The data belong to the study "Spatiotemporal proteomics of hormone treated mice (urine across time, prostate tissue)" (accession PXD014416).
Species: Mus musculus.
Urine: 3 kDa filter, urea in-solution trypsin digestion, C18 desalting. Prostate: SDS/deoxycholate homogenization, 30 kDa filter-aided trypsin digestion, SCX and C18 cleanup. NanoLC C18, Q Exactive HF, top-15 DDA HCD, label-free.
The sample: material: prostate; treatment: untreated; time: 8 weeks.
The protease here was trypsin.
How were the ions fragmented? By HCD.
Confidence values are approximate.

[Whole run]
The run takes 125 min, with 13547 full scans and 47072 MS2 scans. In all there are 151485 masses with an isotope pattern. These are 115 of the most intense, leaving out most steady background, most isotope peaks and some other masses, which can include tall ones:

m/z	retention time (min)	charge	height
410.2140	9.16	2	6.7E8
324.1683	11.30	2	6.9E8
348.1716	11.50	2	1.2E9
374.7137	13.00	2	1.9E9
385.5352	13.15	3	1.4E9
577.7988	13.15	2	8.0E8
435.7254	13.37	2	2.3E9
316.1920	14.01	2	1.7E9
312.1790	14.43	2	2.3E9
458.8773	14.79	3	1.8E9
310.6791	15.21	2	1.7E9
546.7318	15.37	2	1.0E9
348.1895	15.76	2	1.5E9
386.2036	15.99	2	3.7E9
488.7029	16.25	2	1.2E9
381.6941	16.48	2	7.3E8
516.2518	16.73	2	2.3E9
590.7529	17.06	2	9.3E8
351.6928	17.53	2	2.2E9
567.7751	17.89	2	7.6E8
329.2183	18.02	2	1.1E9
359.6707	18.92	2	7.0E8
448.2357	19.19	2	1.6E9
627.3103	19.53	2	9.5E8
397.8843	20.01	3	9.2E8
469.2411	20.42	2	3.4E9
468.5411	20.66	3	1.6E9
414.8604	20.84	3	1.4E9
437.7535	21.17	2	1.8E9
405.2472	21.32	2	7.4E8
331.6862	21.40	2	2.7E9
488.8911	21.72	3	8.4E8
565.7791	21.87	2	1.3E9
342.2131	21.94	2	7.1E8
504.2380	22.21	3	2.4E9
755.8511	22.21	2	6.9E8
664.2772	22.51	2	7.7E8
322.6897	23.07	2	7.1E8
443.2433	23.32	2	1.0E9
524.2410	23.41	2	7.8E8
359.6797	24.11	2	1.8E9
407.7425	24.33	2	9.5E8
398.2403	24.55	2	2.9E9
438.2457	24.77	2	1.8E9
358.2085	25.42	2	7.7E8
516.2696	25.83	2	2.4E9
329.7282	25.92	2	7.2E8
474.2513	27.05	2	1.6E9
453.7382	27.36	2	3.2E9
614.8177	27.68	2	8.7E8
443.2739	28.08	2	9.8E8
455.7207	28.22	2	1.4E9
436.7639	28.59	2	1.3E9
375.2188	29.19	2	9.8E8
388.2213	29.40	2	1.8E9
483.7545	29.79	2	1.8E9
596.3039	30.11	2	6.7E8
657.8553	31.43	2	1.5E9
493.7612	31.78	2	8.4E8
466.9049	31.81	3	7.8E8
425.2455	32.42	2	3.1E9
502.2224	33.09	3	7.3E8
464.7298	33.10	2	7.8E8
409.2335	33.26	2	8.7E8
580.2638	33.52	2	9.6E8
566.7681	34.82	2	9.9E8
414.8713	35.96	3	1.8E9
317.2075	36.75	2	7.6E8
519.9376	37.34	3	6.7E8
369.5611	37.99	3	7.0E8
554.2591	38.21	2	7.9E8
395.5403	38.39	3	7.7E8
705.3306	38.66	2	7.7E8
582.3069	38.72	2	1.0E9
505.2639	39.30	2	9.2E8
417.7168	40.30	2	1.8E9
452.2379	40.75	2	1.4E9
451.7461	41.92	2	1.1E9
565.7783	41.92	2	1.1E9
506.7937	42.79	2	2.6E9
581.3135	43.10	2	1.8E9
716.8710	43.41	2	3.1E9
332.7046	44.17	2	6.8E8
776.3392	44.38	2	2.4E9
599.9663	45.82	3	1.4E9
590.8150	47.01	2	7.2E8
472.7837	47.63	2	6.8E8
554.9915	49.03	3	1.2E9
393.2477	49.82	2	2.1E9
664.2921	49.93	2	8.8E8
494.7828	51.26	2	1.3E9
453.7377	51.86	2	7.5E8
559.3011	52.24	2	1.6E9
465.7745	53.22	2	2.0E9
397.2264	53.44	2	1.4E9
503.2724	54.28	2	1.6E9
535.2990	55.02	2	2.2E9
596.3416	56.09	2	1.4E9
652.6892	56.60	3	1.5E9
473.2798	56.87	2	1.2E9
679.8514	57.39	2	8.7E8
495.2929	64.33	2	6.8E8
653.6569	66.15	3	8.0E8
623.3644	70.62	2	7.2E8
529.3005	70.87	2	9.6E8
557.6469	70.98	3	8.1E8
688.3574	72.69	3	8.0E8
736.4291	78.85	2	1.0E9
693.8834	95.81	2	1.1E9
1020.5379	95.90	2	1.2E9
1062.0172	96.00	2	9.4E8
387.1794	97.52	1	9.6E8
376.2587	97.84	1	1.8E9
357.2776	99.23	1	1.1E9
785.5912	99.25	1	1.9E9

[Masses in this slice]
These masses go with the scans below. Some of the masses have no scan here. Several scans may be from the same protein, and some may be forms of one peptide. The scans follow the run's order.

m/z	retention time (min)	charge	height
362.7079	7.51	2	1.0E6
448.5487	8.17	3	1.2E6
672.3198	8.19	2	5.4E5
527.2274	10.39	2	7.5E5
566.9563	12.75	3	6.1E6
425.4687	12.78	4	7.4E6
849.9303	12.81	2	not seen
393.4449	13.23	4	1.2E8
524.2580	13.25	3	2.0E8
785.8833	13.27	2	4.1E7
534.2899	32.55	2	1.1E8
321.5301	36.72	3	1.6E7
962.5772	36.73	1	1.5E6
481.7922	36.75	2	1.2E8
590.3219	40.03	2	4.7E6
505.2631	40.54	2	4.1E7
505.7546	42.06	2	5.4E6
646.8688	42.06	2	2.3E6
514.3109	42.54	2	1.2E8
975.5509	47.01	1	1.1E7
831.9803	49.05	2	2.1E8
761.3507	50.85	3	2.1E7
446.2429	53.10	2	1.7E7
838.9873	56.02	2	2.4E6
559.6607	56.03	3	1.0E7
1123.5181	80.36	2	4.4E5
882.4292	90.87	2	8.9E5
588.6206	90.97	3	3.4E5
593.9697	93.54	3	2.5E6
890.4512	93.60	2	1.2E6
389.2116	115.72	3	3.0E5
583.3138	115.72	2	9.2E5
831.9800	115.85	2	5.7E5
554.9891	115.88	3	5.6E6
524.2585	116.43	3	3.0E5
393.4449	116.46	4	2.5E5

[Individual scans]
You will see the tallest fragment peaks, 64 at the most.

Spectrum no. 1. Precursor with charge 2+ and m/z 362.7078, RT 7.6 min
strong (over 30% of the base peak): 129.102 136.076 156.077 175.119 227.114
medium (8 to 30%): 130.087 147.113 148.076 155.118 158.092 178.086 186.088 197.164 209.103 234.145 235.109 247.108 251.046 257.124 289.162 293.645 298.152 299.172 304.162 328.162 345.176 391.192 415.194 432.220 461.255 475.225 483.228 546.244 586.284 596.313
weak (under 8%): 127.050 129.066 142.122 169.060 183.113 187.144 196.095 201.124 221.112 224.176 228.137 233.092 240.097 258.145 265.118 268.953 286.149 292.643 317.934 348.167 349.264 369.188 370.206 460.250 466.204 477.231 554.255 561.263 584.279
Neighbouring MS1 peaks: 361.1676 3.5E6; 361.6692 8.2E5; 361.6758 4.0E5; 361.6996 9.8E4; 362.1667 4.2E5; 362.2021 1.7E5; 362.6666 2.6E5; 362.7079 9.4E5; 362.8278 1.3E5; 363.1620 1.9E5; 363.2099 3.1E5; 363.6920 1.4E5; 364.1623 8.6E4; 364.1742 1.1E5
Putative peptide: KLNAAAH, firm
Peak annotations:
y1	156.077
y2-H2O	209.103
b2-H2O	224.176
y2	227.114
internal NAA	257.124
y3	298.152
internal LNA	299.172
internal NAAA	328.162
y4	369.188
internal LNAA	370.206
y5-NH3	466.204
y5	483.228
y6	596.313

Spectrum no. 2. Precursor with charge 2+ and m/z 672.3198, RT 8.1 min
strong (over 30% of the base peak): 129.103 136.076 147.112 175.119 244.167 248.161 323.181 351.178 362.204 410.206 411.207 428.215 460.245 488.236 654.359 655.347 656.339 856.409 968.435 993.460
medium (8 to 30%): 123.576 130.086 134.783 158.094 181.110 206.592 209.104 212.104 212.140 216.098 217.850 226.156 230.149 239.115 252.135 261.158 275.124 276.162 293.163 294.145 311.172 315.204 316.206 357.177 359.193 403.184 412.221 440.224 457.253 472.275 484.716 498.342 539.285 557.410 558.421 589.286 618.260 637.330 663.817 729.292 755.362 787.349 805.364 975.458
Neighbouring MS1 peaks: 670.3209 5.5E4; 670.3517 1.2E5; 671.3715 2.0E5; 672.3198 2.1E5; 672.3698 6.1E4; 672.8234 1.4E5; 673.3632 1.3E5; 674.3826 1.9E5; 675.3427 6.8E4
Putative peptide: AAAHHTSEYQTK, firm
Peak annotations:
y1-H2O	129.103
y1-NH3	130.086
immonium Y	136.076
y1	147.112
y2-H2O	230.149
y2	248.161
a4	323.181
b4	351.178
y3-NH3	359.193
b8++	403.184
a5	460.245
b9++	484.716
b5	488.236
y4	539.285
b6	589.286
prec-NH3++	663.817
y6	755.362
b8-H2O	787.349
b8	805.364
y7	856.409
b9	968.435
y8-H2O	975.458
y8	993.460

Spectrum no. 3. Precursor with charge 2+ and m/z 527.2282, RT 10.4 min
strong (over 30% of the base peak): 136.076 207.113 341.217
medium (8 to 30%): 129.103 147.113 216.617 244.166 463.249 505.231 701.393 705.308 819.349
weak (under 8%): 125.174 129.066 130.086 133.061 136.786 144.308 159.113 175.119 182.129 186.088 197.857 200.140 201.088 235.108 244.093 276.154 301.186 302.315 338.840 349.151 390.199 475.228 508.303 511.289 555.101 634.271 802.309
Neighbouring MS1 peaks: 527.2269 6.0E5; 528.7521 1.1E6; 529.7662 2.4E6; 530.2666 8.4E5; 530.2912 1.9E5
Putative peptide: AYNAEDNEK, firm
Peak annotations:
y1-H2O	129.103
y1-NH3	130.086
immonium Y	136.076
y1	147.113
internal NA	186.088
internal AE	201.088
a2	207.113
b2	235.108
internal NE	244.093
y2	276.154
b3	349.151
y3	390.199
y4	505.231
y5	634.271
y6	705.308
y7	819.349

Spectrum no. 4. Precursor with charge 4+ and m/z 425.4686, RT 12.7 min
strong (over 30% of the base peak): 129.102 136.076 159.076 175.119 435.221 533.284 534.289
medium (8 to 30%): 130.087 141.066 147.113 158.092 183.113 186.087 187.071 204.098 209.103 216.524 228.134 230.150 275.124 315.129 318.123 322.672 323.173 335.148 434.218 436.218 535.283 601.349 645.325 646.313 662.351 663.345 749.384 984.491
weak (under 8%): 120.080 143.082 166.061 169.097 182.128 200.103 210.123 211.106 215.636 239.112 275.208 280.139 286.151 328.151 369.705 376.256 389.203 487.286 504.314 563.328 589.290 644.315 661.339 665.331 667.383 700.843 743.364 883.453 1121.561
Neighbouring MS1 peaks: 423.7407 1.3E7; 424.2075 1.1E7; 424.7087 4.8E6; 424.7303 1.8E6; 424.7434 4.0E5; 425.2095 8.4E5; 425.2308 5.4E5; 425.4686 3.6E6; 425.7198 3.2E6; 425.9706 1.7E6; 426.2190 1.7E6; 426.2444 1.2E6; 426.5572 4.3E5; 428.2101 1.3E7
Putative peptide: LNAAAHHTSEYQTKK, firm
Peak annotations:
y1-H2O	129.102
y1-NH3	130.087
immonium Y	136.076
y1	147.113
b2-H2O	210.123
b2-NH3	211.106
b2	228.134
y2	275.208
y3	376.256
y4-NH3	487.286
y4	504.314
y11++	665.331
y5	667.383
y12++	700.843
y7	883.453
y8	984.491
y9	1121.561

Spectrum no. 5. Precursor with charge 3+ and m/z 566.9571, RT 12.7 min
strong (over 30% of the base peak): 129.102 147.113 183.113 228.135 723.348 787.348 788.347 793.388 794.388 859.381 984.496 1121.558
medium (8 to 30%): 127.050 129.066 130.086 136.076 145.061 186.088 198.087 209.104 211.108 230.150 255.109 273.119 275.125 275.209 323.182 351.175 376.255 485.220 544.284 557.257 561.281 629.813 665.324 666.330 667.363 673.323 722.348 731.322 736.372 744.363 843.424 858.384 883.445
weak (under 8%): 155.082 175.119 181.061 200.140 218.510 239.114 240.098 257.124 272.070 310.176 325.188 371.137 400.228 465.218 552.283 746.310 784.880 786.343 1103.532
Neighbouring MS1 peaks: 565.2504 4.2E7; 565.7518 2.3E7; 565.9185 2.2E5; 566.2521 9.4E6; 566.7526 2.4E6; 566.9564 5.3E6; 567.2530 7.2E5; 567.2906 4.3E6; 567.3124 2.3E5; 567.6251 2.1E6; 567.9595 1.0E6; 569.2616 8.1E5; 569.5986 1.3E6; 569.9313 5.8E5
The same neutral mass as scan 4, in a different charge state and at about the same time. Recurring here: scan 4's b2, y1, y2, y3, y7, y8, y9 and y11++.
Putative peptide: LNAAAHHTSEYQTKK, firm
Peak annotations:
y1-H2O	129.102
y1-NH3	130.086
immonium Y	136.076
y1	147.113
a2	200.140
b2-NH3	211.108
b2	228.135
internal NAA	257.124
y2	275.209
y5-H2O++	325.188
internal AAAH	351.175
y3	376.255
y9-H2O++	552.283
y9++	561.281
y10++	629.813
y11++	665.324
y13++	736.372
y14-NH3++	784.880
y14++	793.388
y7	883.445
y8	984.496
y9-H2O	1103.532
y9	1121.558

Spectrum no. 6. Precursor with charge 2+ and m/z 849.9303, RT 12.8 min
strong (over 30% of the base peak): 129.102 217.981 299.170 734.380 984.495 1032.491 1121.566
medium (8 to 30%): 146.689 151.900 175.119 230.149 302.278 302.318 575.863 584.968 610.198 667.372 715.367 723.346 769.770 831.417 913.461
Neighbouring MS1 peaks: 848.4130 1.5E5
Same neutral mass as scan 4, at another charge and at about the same time. The peaks in common include that scan's y5, y8 and y9.
Putative peptide: LNAAAHHTSEYQTKK, good
Peak annotations:
y1-H2O	129.102
b3	299.170
y5	667.372
b7	715.367
y8	984.495
b10	1032.491
y9	1121.566

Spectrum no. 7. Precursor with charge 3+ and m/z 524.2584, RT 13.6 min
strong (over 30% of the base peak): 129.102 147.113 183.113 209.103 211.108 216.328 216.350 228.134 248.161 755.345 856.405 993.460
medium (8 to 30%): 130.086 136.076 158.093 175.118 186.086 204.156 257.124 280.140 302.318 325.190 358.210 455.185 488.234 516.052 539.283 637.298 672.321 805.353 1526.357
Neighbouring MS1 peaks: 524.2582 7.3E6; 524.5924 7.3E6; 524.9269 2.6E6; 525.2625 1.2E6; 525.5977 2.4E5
Relative to scan 4, the neutral mass is about 128.09 Da lighter. Shared peaks include scan 4's b2 and y1. Shifted by that mass: that scan's y3 to 248.161 (y2 here), y5 to 539.283 (y4 here), y8 to 856.405 (y7 here), y9 to 993.460 (y8 here).
Putative peptide: LNAAAHHTSEYQTK, firm
Peak annotations:
y1-H2O	129.102
y1-NH3	130.086
immonium Y	136.076
y1	147.113
internal NA-CO	158.093
internal NA	186.086
internal AH	209.103
b2-NH3	211.108
b2	228.134
y2	248.161
internal NAA	257.124
internal AAH	280.140
y3-H2O	358.210
y8-H2O++	488.234
y4	539.283
y12++	672.321
y7	856.405
y8	993.460

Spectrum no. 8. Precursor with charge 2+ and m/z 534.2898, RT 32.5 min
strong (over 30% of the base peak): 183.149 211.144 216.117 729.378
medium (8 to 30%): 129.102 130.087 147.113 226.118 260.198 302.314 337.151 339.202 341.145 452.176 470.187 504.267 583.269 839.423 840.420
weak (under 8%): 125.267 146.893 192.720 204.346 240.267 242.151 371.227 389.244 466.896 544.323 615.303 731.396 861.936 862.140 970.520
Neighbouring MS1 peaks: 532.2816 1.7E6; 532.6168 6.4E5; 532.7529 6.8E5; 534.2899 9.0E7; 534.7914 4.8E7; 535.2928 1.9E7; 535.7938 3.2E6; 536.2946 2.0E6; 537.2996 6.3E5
Putative peptide: PLQPQDELK, firm
Peak annotations:
y1-H2O	129.102
y1-NH3	130.087
y1	147.113
a2	183.149
b2	211.144
internal QP	226.118
internal LQ	242.151
y2	260.198
b3	339.202
internal PQD	341.145
y3-H2O	371.227
y3	389.244
internal PQDE	470.187
y4	504.267
internal PQDEL	583.269
y5-NH3	615.303
y6	729.378
y7-H2O	839.423
y8	970.520

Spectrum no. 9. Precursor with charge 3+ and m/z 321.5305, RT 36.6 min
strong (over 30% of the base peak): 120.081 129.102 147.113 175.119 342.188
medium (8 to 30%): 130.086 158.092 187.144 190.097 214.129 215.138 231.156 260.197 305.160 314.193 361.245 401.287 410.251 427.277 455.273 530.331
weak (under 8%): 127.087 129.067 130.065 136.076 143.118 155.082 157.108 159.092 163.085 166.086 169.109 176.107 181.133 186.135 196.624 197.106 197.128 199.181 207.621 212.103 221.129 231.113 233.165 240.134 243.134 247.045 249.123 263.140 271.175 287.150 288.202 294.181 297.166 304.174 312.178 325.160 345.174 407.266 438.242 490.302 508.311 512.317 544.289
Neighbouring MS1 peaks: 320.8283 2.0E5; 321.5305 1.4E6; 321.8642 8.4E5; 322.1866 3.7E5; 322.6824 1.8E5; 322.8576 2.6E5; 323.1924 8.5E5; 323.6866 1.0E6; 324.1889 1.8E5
Putative peptide: RGQIFTLK, firm
Peak annotations:
immonium F	120.081
y1-H2O	129.102
y1-NH3	130.086
y1	147.113
b3-NH3++	163.085
a2	186.135
internal TL-CO	187.144
b2-NH3	197.106
internal TL-H2O	197.128
b2	214.129
internal TL	215.138
internal FT-CO	221.129
internal FT-H2O	231.113
internal FT	249.123
y2	260.197
a3	314.193
b3-NH3	325.160
b3	342.188
y3	361.245
a4	427.277
b4-NH3	438.242
b4	455.273
y4-H2O	490.302
y4	508.311

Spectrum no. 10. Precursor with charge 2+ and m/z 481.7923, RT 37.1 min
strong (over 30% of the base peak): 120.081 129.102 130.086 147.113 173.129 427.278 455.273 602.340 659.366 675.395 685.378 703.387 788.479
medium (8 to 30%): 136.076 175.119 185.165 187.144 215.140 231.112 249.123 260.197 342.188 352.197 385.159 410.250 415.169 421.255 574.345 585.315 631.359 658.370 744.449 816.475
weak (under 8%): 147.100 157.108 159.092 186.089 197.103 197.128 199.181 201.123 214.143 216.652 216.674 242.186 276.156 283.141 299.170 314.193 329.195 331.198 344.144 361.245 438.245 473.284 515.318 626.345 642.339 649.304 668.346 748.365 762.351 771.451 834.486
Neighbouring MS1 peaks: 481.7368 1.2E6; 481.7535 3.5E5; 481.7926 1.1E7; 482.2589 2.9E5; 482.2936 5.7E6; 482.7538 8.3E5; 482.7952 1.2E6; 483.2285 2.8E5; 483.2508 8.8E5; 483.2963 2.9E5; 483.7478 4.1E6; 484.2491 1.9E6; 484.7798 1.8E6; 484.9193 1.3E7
Same neutral mass as scan 9, in a different charge state. The peaks in common include that scan's b3, b4, y1, y2 and y3.
Putative peptide: RGQIFTLK, good
Peak annotations:
immonium F	120.081
y1-H2O	129.102
y1-NH3	130.086
y1	147.113
internal TL-CO	187.144
b2-NH3	197.103
internal TL-H2O	197.128
internal TL	215.140
internal FT-H2O	231.112
y2-H2O	242.186
internal FT	249.123
y2	260.197
internal GQI	299.170
a3	314.193
b3	342.188
b6++	352.197
y3	361.245
a4	427.278
b4-NH3	438.245
b4	455.273
prec-NH3++	473.284
a5	574.345
b5-NH3	585.315
b5	602.340
a6	675.395
b6-H2O	685.378
b6	703.387
a7	788.479
b7	816.475

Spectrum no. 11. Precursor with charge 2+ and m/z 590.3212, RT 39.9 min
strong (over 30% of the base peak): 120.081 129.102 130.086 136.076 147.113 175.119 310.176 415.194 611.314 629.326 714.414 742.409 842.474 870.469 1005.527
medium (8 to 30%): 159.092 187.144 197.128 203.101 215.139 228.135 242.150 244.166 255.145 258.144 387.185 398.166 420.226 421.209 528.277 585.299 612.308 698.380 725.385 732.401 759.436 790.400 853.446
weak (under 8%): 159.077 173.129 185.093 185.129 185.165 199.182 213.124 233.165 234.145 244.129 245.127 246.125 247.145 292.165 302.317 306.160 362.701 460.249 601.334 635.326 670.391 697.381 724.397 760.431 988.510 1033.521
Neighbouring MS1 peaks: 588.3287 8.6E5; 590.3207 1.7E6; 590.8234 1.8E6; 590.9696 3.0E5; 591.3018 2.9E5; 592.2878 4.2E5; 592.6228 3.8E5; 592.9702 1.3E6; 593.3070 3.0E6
Putative peptide: RE(me)DITLQYK, tentative; RED(me)ITLQYK, speculative; R(me)EDITLQYK, speculative
Same sequence; the site is what is uncertain.
Peak annotations (first sequence):
y1-H2O	129.102
y1-NH3	130.086
immonium Y	136.076
y1	147.113
internal IT-CO	187.144
internal IT-H2O	197.128
internal IT	215.139
internal LQ	242.150
y2-H2O	292.165
b5-H2O++	306.160
y2	310.176
b6-H2O++	362.701
b3-NH3	398.166
b3	415.194
y3-H2O	420.226
y3-NH3	421.209
b4	528.277
a5	601.334
b5-H2O	611.314
b5	629.326
a6	714.414
b6-H2O	724.397
b6-NH3	725.385
b6	742.409
a7	842.474
b7-NH3	853.446
b7	870.469
y8-H2O	1005.527

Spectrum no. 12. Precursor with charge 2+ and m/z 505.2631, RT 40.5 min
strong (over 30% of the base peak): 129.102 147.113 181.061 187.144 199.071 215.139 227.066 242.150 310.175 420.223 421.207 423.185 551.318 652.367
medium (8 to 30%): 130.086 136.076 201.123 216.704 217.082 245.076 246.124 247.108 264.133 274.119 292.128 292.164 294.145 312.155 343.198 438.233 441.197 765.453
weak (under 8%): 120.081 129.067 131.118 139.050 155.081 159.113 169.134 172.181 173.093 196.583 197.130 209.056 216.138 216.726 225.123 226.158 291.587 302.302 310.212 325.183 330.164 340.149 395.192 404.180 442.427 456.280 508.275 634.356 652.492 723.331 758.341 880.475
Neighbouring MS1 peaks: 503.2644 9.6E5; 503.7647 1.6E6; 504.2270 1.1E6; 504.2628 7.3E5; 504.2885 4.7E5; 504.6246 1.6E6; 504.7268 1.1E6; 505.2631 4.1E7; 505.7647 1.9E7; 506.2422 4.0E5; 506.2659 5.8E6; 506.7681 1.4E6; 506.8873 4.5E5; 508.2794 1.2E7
Putative peptide: EDITLQYK, firm
Peak annotations:
y1-H2O	129.102
y1-NH3	130.086
immonium Y	136.076
y1	147.113
internal IT-CO	187.144
internal IT-H2O	197.130
internal IT	215.139
a2	217.082
b2-H2O	227.066
internal LQ	242.150
b2	245.076
internal QY-CO	264.133
internal QY	292.128
y2-H2O	292.164
y2	310.175
a3	330.164
b3-H2O	340.149
internal TLQ	343.198
y3-H2O	420.223
y3-NH3	421.207
y3	438.233
b4-H2O	441.197
internal ITLQ	456.280
y4	551.318
y5-H2O	634.356
y5	652.367
y6	765.453
y7	880.475

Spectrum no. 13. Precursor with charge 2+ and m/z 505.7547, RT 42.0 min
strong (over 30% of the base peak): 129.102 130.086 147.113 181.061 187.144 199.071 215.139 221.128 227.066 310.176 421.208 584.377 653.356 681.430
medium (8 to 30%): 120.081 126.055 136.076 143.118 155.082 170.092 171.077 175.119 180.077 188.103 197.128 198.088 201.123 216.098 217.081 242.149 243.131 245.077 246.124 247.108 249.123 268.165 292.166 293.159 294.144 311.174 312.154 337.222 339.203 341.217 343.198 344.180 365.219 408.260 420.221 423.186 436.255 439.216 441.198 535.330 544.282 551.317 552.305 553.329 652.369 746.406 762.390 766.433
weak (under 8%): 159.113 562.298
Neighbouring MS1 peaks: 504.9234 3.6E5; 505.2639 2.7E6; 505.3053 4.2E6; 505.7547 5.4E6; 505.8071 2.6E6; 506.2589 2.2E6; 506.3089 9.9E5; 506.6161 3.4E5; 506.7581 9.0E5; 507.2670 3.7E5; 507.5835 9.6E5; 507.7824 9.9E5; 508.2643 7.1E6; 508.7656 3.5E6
Compared with scan 12, the neutral mass is about 0.98 Da heavier. The peaks in common include that scan's b2, y1 and y2. Moved by the same mass: scan 12's y3 to 439.216, y4 to 552.305, y5 to 653.356, y6 to 766.433.
Putative peptide: EDITLQ(deam)YK, firm
Peak annotations:
y1-H2O	129.102
y1-NH3	130.086
immonium Y	136.076
y1	147.113
a2	217.081
b2-H2O	227.066
b2	245.077
y2-H2O	292.166
y2	310.176
internal TLQ(deam)	344.180
y3-H2O	421.208
y3	439.216
b4-H2O	441.198
y4	552.305
y5	653.356
y6	766.433

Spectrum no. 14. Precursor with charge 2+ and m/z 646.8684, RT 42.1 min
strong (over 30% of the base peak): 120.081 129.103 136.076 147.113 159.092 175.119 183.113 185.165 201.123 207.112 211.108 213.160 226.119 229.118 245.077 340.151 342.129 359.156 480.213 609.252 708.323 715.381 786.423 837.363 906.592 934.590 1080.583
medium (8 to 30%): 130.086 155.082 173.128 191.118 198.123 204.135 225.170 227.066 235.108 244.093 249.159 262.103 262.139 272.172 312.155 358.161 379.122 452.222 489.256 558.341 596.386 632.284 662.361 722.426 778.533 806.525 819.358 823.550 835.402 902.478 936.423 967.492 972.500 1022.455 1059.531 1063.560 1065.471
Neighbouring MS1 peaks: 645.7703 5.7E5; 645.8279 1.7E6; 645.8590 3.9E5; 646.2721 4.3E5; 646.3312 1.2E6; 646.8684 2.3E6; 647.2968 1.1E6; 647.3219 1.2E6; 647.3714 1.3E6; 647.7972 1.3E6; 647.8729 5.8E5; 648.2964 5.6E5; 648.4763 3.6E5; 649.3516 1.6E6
Putative peptide: VILNRPLQPQD, firm
Peak annotations:
a2	185.165
b2	213.160
y2-H2O	244.093
y2-NH3	245.077
y2	262.103
y3-NH3	342.129
y3	359.156
b5	596.386
a7	778.533
b7	806.525
a8	906.592
b8	934.590
y8	967.492
y9-NH3	1063.560
y9	1080.583

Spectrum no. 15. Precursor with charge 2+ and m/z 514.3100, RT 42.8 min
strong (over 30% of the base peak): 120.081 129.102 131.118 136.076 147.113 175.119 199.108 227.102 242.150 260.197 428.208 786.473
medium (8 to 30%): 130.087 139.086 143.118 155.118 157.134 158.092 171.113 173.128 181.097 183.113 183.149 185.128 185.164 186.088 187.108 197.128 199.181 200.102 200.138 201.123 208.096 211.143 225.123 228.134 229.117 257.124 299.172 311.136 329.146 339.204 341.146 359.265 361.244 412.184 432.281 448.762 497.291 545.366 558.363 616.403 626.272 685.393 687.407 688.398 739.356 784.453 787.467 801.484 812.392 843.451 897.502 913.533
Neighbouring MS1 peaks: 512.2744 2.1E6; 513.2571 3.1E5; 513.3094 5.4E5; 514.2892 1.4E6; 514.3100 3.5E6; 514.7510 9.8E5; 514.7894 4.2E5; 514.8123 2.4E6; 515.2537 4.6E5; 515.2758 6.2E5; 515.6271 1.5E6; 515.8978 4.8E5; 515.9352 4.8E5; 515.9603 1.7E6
Putative peptide: LQVEAQVLK, firm
Peak annotations:
y1-H2O	129.102
y1-NH3	130.087
y1	147.113
b2-NH3	225.123
b2	242.150
y2	260.197
internal AQV	299.172
internal EAQ-H2O	311.136
internal EAQ	329.146
y3	359.265
y8-H2O++	448.762
y5	558.363
y6	687.407
y7	786.473
y8-NH3	897.502

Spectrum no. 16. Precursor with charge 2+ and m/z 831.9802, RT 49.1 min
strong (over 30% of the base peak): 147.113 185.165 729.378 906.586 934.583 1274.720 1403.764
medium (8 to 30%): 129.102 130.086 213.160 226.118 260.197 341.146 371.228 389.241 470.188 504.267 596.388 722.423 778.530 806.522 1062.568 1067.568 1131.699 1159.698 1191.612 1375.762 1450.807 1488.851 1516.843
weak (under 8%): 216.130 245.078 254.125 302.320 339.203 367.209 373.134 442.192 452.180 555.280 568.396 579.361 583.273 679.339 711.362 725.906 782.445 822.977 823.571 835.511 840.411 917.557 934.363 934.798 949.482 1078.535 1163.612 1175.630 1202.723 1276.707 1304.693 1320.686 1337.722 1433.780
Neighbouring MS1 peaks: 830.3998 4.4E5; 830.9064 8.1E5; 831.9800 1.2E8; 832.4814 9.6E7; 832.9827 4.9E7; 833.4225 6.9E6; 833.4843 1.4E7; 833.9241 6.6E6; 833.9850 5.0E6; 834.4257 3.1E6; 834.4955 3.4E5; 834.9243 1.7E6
Against scan 14, this peptide measures about 370.22 Da heavier. Shared peaks include that scan's b2, b5, b7 and b8. Shifted by that mass: scan 14's y3 to 729.378 (y6 here), y8 to 1337.722 (y11 here), y9 to 1450.807 (y12 here).
Putative peptide: VILNRPLQPQDELK, firm
Peak annotations:
y1-H2O	129.102
y1-NH3	130.086
y1	147.113
a2	185.165
b2	213.160
internal QP	226.118
internal DE	245.078
y2	260.197
internal PLQ	339.203
internal PQD	341.146
y3-H2O	371.228
internal QDE	373.134
y3	389.241
internal PQDE	470.188
y4	504.267
a5	568.396
b5-NH3	579.361
internal PQDEL	583.273
b5	596.388
internal PLQPQD	679.339
y6-H2O	711.362
y12++	725.906
y6	729.378
a7	778.530
y13++	782.445
b7	806.522
prec-H2O++	822.977
y7-NH3	840.411
a8	906.586
b8-NH3	917.557
b8	934.583
y9	1067.568
a10	1131.699
b10	1159.698
b11	1274.720
y11-NH3	1320.686
y11	1337.722
a12	1375.762
b12	1403.764
y12-NH3	1433.780
y12	1450.807
a13	1488.851
b13	1516.843

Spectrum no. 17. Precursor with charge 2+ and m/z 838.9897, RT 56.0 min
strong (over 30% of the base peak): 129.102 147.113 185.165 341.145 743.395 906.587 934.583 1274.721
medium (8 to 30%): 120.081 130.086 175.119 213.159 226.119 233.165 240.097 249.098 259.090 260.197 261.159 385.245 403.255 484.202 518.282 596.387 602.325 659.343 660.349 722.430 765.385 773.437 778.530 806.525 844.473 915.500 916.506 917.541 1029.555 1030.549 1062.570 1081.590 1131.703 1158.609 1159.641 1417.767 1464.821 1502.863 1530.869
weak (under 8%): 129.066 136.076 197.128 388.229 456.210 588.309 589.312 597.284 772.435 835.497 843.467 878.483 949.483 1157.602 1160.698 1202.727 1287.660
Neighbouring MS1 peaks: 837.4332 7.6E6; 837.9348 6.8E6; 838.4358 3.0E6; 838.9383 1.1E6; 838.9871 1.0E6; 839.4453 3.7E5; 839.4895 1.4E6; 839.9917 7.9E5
Against scan 16, the neutral mass is about 14.02 Da heavier. The peaks in common include that scan's b2, b5, b7, b8, b11, y1 and y2. Moved by the same mass: scan 16's b12 to 1417.767, b13 to 1530.869, y3 to 403.255, y4 to 518.282, y6 to 743.395.
Putative peptide: VILNRPLQPQDE(me)LK, good
Peak annotations:
y1-H2O	129.102
y1-NH3	130.086
y1	147.113
a2	185.165
b2	213.159
internal QP	226.119
internal DE(me)	259.090
y2	260.197
internal PQD	341.145
y3-H2O	385.245
y3	403.255
internal PQDE(me)	484.202
y4	518.282
b5	596.387
internal PQDE(me)L	597.284
y6	743.395
a7	778.530
b7	806.525
a8	906.587
b8	934.583
y9	1081.590
b11	1274.721
b12	1417.767
y12	1464.821
a13	1502.863
b13	1530.869

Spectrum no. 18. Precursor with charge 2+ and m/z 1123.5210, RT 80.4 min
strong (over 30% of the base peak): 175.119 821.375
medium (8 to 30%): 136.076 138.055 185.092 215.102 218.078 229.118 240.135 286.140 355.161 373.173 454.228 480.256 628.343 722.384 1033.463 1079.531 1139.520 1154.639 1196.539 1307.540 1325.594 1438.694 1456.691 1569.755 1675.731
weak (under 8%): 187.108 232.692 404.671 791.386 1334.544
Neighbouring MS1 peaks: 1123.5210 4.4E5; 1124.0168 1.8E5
Putative peptide: DVASVVSTYQYPDPEDAFSR, good
Peak annotations:
immonium Y	136.076
y1	175.119
a2	187.108
b2	215.102
b3	286.140
b4-H2O	355.161
b4	373.173
b5-H2O	454.228
y4	480.256
y7	821.375
y9	1033.463
y10	1196.539
y11-NH3	1307.540
y14	1675.731

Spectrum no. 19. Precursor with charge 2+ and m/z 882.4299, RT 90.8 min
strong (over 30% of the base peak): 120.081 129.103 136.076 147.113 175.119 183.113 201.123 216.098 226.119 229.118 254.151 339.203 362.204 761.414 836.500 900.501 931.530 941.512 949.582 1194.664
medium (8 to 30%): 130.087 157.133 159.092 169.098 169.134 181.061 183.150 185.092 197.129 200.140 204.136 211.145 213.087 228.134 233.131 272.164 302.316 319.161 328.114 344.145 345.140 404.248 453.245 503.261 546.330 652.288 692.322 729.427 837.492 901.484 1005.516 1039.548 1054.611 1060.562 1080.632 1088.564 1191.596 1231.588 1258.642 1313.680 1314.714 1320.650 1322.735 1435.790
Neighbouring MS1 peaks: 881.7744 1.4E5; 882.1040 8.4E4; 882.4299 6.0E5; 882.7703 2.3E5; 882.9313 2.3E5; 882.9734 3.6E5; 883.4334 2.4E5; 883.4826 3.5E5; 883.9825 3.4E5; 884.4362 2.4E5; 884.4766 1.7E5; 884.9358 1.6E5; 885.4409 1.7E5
Putative peptide: DISQEMEGLSQALSQK, firm
Peak annotations:
y1-H2O	129.103
y1-NH3	130.087
y1	147.113
a2	201.123
b2	229.118
internal SQE	345.140
y3	362.204
y5	546.330
y7	761.414
y9	931.530
y10	1060.562
y11	1191.596
y12	1320.650

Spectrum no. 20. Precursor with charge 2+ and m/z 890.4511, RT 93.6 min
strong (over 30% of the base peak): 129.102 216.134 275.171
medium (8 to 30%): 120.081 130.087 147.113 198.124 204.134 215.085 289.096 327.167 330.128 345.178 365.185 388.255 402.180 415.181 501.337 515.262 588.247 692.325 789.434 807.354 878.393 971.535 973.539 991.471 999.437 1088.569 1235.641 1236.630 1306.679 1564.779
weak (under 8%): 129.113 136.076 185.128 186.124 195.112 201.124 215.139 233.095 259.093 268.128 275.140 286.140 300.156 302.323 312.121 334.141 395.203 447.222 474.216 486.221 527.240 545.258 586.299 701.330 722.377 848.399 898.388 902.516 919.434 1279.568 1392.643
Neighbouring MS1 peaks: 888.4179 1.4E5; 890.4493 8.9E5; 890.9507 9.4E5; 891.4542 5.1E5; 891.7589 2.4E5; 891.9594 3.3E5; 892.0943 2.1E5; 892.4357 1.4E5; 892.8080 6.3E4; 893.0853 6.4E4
Putative peptide: SKEEAFDAIC(cam)QLIAGK, firm
Peak annotations:
immonium F	120.081
y1-H2O	129.102
y1-NH3	130.087
y1	147.113
internal AI	185.128
y2-H2O	186.124
b2-H2O	198.124
y2	204.134
b2	216.134
internal EE	259.093
y3	275.171
internal C(cam)Q	289.096
internal DAI	300.156
internal EEA-H2O	312.121
b3-H2O	327.167
internal EEA	330.128
internal AFD	334.141
b3	345.178
y4	388.255
internal IC(cam)Q	402.180
internal FDAI	447.222
b4	474.216
y5	501.337
internal IC(cam)QL	515.262
b5-H2O	527.240
b5	545.258
b6	692.325
y7	789.434
b7	807.354
b8	878.393
y8	902.516
y9	973.539
b9	991.471
y10	1088.569
y11	1235.641
b11	1279.568
y12	1306.679
b12	1392.643
y14	1564.779

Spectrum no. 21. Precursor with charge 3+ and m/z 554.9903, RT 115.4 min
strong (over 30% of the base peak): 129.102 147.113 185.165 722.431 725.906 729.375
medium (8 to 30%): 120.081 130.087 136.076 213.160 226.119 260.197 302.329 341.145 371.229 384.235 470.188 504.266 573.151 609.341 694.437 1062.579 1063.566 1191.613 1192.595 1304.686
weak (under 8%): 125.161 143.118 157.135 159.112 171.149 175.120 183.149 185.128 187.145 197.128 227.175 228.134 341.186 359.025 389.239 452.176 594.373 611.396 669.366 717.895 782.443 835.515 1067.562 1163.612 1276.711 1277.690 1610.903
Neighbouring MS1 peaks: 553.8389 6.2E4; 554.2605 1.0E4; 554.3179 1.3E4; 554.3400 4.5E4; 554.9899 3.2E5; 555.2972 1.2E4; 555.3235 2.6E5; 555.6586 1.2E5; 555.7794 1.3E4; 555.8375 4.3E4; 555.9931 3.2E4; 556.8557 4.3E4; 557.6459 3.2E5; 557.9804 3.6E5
Same neutral mass as scan 16, at another charge, but 66 min later. Recurring here: scan 16's y1, y2, y3, y4, y6, y9, y12++ and y13++.
Putative peptide: VILNRPLQPQDELK, firm
Peak annotations:
y1-H2O	129.102
y1-NH3	130.087
y1	147.113
a2	185.165
b2	213.160
internal QP	226.119
internal IL	227.175
internal LN	228.134
y2	260.197
internal PQD	341.145
y3-H2O	371.229
internal LNR	384.235
y3	389.239
internal PQDE	470.188
y4	504.266
y11++	669.366
y12++	725.906
y6	729.375
y13++	782.443
y9	1067.562

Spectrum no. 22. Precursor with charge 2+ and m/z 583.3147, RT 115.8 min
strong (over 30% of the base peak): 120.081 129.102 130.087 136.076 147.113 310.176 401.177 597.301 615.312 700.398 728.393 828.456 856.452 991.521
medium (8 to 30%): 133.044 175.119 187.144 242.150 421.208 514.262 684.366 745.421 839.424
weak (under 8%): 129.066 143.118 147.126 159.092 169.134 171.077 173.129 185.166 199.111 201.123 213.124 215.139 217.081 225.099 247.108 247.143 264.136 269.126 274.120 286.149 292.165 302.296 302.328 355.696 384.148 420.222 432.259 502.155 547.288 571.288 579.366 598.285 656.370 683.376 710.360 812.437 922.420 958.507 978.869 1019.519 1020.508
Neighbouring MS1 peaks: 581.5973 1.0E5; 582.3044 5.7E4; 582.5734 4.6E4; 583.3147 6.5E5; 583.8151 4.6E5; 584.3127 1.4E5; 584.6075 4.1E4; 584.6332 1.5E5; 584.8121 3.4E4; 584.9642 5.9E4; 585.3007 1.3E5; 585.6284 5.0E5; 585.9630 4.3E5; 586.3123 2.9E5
Against scan 12, this peptide measures about 156.10 Da heavier. Shared peaks include that scan's y1 and y2. Shifted by that mass: that scan's b2 to 401.177 (b3 here).
Putative peptide: REDITLQYK, firm
Peak annotations:
y1-H2O	129.102
y1-NH3	130.087
immonium Y	136.076
y1	147.113
internal IT-CO	187.144
internal IT	215.139
internal LQ	242.150
b2-NH3	269.126
b2	286.149
y2-H2O	292.165
y2	310.176
b6-H2O++	355.696
b3-NH3	384.148
b3	401.177
y3-H2O	420.222
y3-NH3	421.208
b4	514.262
b5-H2O	597.301
b5-NH3	598.285
b5	615.312
a6	700.398
b6	728.393
a7	828.456
b7-NH3	839.424
b7	856.452
a8	991.521
b8	1019.519

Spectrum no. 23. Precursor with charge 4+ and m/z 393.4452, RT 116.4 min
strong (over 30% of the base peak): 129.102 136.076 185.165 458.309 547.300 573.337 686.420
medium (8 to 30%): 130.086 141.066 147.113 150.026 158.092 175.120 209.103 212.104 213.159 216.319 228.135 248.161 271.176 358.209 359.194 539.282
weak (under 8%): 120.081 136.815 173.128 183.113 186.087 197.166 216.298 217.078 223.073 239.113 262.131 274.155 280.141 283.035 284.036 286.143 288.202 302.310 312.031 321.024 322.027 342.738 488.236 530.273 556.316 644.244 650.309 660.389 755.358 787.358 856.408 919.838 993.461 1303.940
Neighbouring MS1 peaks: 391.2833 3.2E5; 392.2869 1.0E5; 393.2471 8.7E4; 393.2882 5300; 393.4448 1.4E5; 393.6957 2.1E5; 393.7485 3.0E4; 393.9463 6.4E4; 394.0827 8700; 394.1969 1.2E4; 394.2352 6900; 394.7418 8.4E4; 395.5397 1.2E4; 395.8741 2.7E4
The same neutral mass as scan 7, in a different charge state, but 103 min later. Recurring here: that scan's b2, y1, y2, y4, y7 and y8.
Putative peptide: LNAAAHHTSEYQTK, firm
Peak annotations:
y1-H2O	129.102
y1-NH3	130.086
immonium Y	136.076
y1	147.113
b2	228.135
y2	248.161
a3	271.176
internal AAH	280.141
y3-H2O	358.209
y3-NH3	359.194
y8-H2O++	488.236
y4	539.282
y5-H2O	650.309
y6	755.358
y7	856.408
y8	993.461

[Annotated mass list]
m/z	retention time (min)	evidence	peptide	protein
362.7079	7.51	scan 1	KLNAAAH	Tgm4
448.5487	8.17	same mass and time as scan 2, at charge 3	AAAHHTSEYQTK	Tgm4
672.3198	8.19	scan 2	AAAHHTSEYQTK	Tgm4
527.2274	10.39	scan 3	AYNAEDNEK	Czib
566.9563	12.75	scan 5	LNAAAHHTSEYQTKK	Tgm4
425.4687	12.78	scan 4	LNAAAHHTSEYQTKK	Tgm4
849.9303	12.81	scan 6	LNAAAHHTSEYQTKK	Tgm4
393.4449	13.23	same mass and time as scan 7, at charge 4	LNAAAHHTSEYQTK	Tgm4
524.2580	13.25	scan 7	LNAAAHHTSEYQTK	Tgm4
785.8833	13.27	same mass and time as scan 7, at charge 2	LNAAAHHTSEYQTK	Tgm4
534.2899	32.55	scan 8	PLQPQDELK	Tgm4
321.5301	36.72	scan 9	RGQIFTLK	Tgm4
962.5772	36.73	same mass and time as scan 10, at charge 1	RGQIFTLK	Tgm4
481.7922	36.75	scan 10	RGQIFTLK	Tgm4
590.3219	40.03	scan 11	RE(me)DITLQYK (site uncertain)	a variant or close relative of Tgm4
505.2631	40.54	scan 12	EDITLQYK	a variant or close relative of Tgm4
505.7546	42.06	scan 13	EDITLQ(deam)YK	a variant or close relative of Tgm4
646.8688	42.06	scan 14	VILNRPLQPQD	Tgm4
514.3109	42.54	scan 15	LQVEAQVLK	Golgb1
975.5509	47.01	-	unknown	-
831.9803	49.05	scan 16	VILNRPLQPQDELK	Tgm4
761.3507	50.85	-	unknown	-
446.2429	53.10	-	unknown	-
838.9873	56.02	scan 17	VILNRPLQPQDE(me)LK	Tgm4
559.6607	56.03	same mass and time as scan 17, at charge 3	VILNRPLQPQDE(me)LK	Tgm4
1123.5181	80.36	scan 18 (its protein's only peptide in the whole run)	DVASVVSTYQYPDPEDAFSR	Dnase1l2 (rests on one peptide)
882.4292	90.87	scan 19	DISQEMEGLSQALSQK	Golgb1
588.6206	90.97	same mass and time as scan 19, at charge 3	DISQEMEGLSQALSQK	Golgb1
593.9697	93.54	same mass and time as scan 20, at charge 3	SKEEAFDAIC(cam)QLIAGK	Tppp3
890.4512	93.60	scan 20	SKEEAFDAIC(cam)QLIAGK	Tppp3
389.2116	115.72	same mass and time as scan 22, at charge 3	REDITLQYK	a variant or close relative of Tgm4
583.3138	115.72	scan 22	REDITLQYK	a variant or close relative of Tgm4
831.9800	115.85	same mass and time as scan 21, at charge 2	VILNRPLQPQDELK	Tgm4
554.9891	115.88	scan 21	VILNRPLQPQDELK	Tgm4
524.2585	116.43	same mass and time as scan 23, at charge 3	LNAAAHHTSEYQTK	Tgm4
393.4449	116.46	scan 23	LNAAAHHTSEYQTK	Tgm4

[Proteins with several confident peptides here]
- Scans 1, 2, 4, 5, 6, 7, 8, 9, 10, 11, 12, 13, 14, 16, 17, 21, 22 and 23: 10 peptides of Protein-glutamine gamma-glutamyltransferase 4 (Tgm4, Q8BZH1) or of its close relatives.
- Scans 15 and 19: 2 peptides of Golgb1 protein (Golgb1, B2RWW2). These scans cover residues 857-872 and 1749-1757 of its 3238 residues.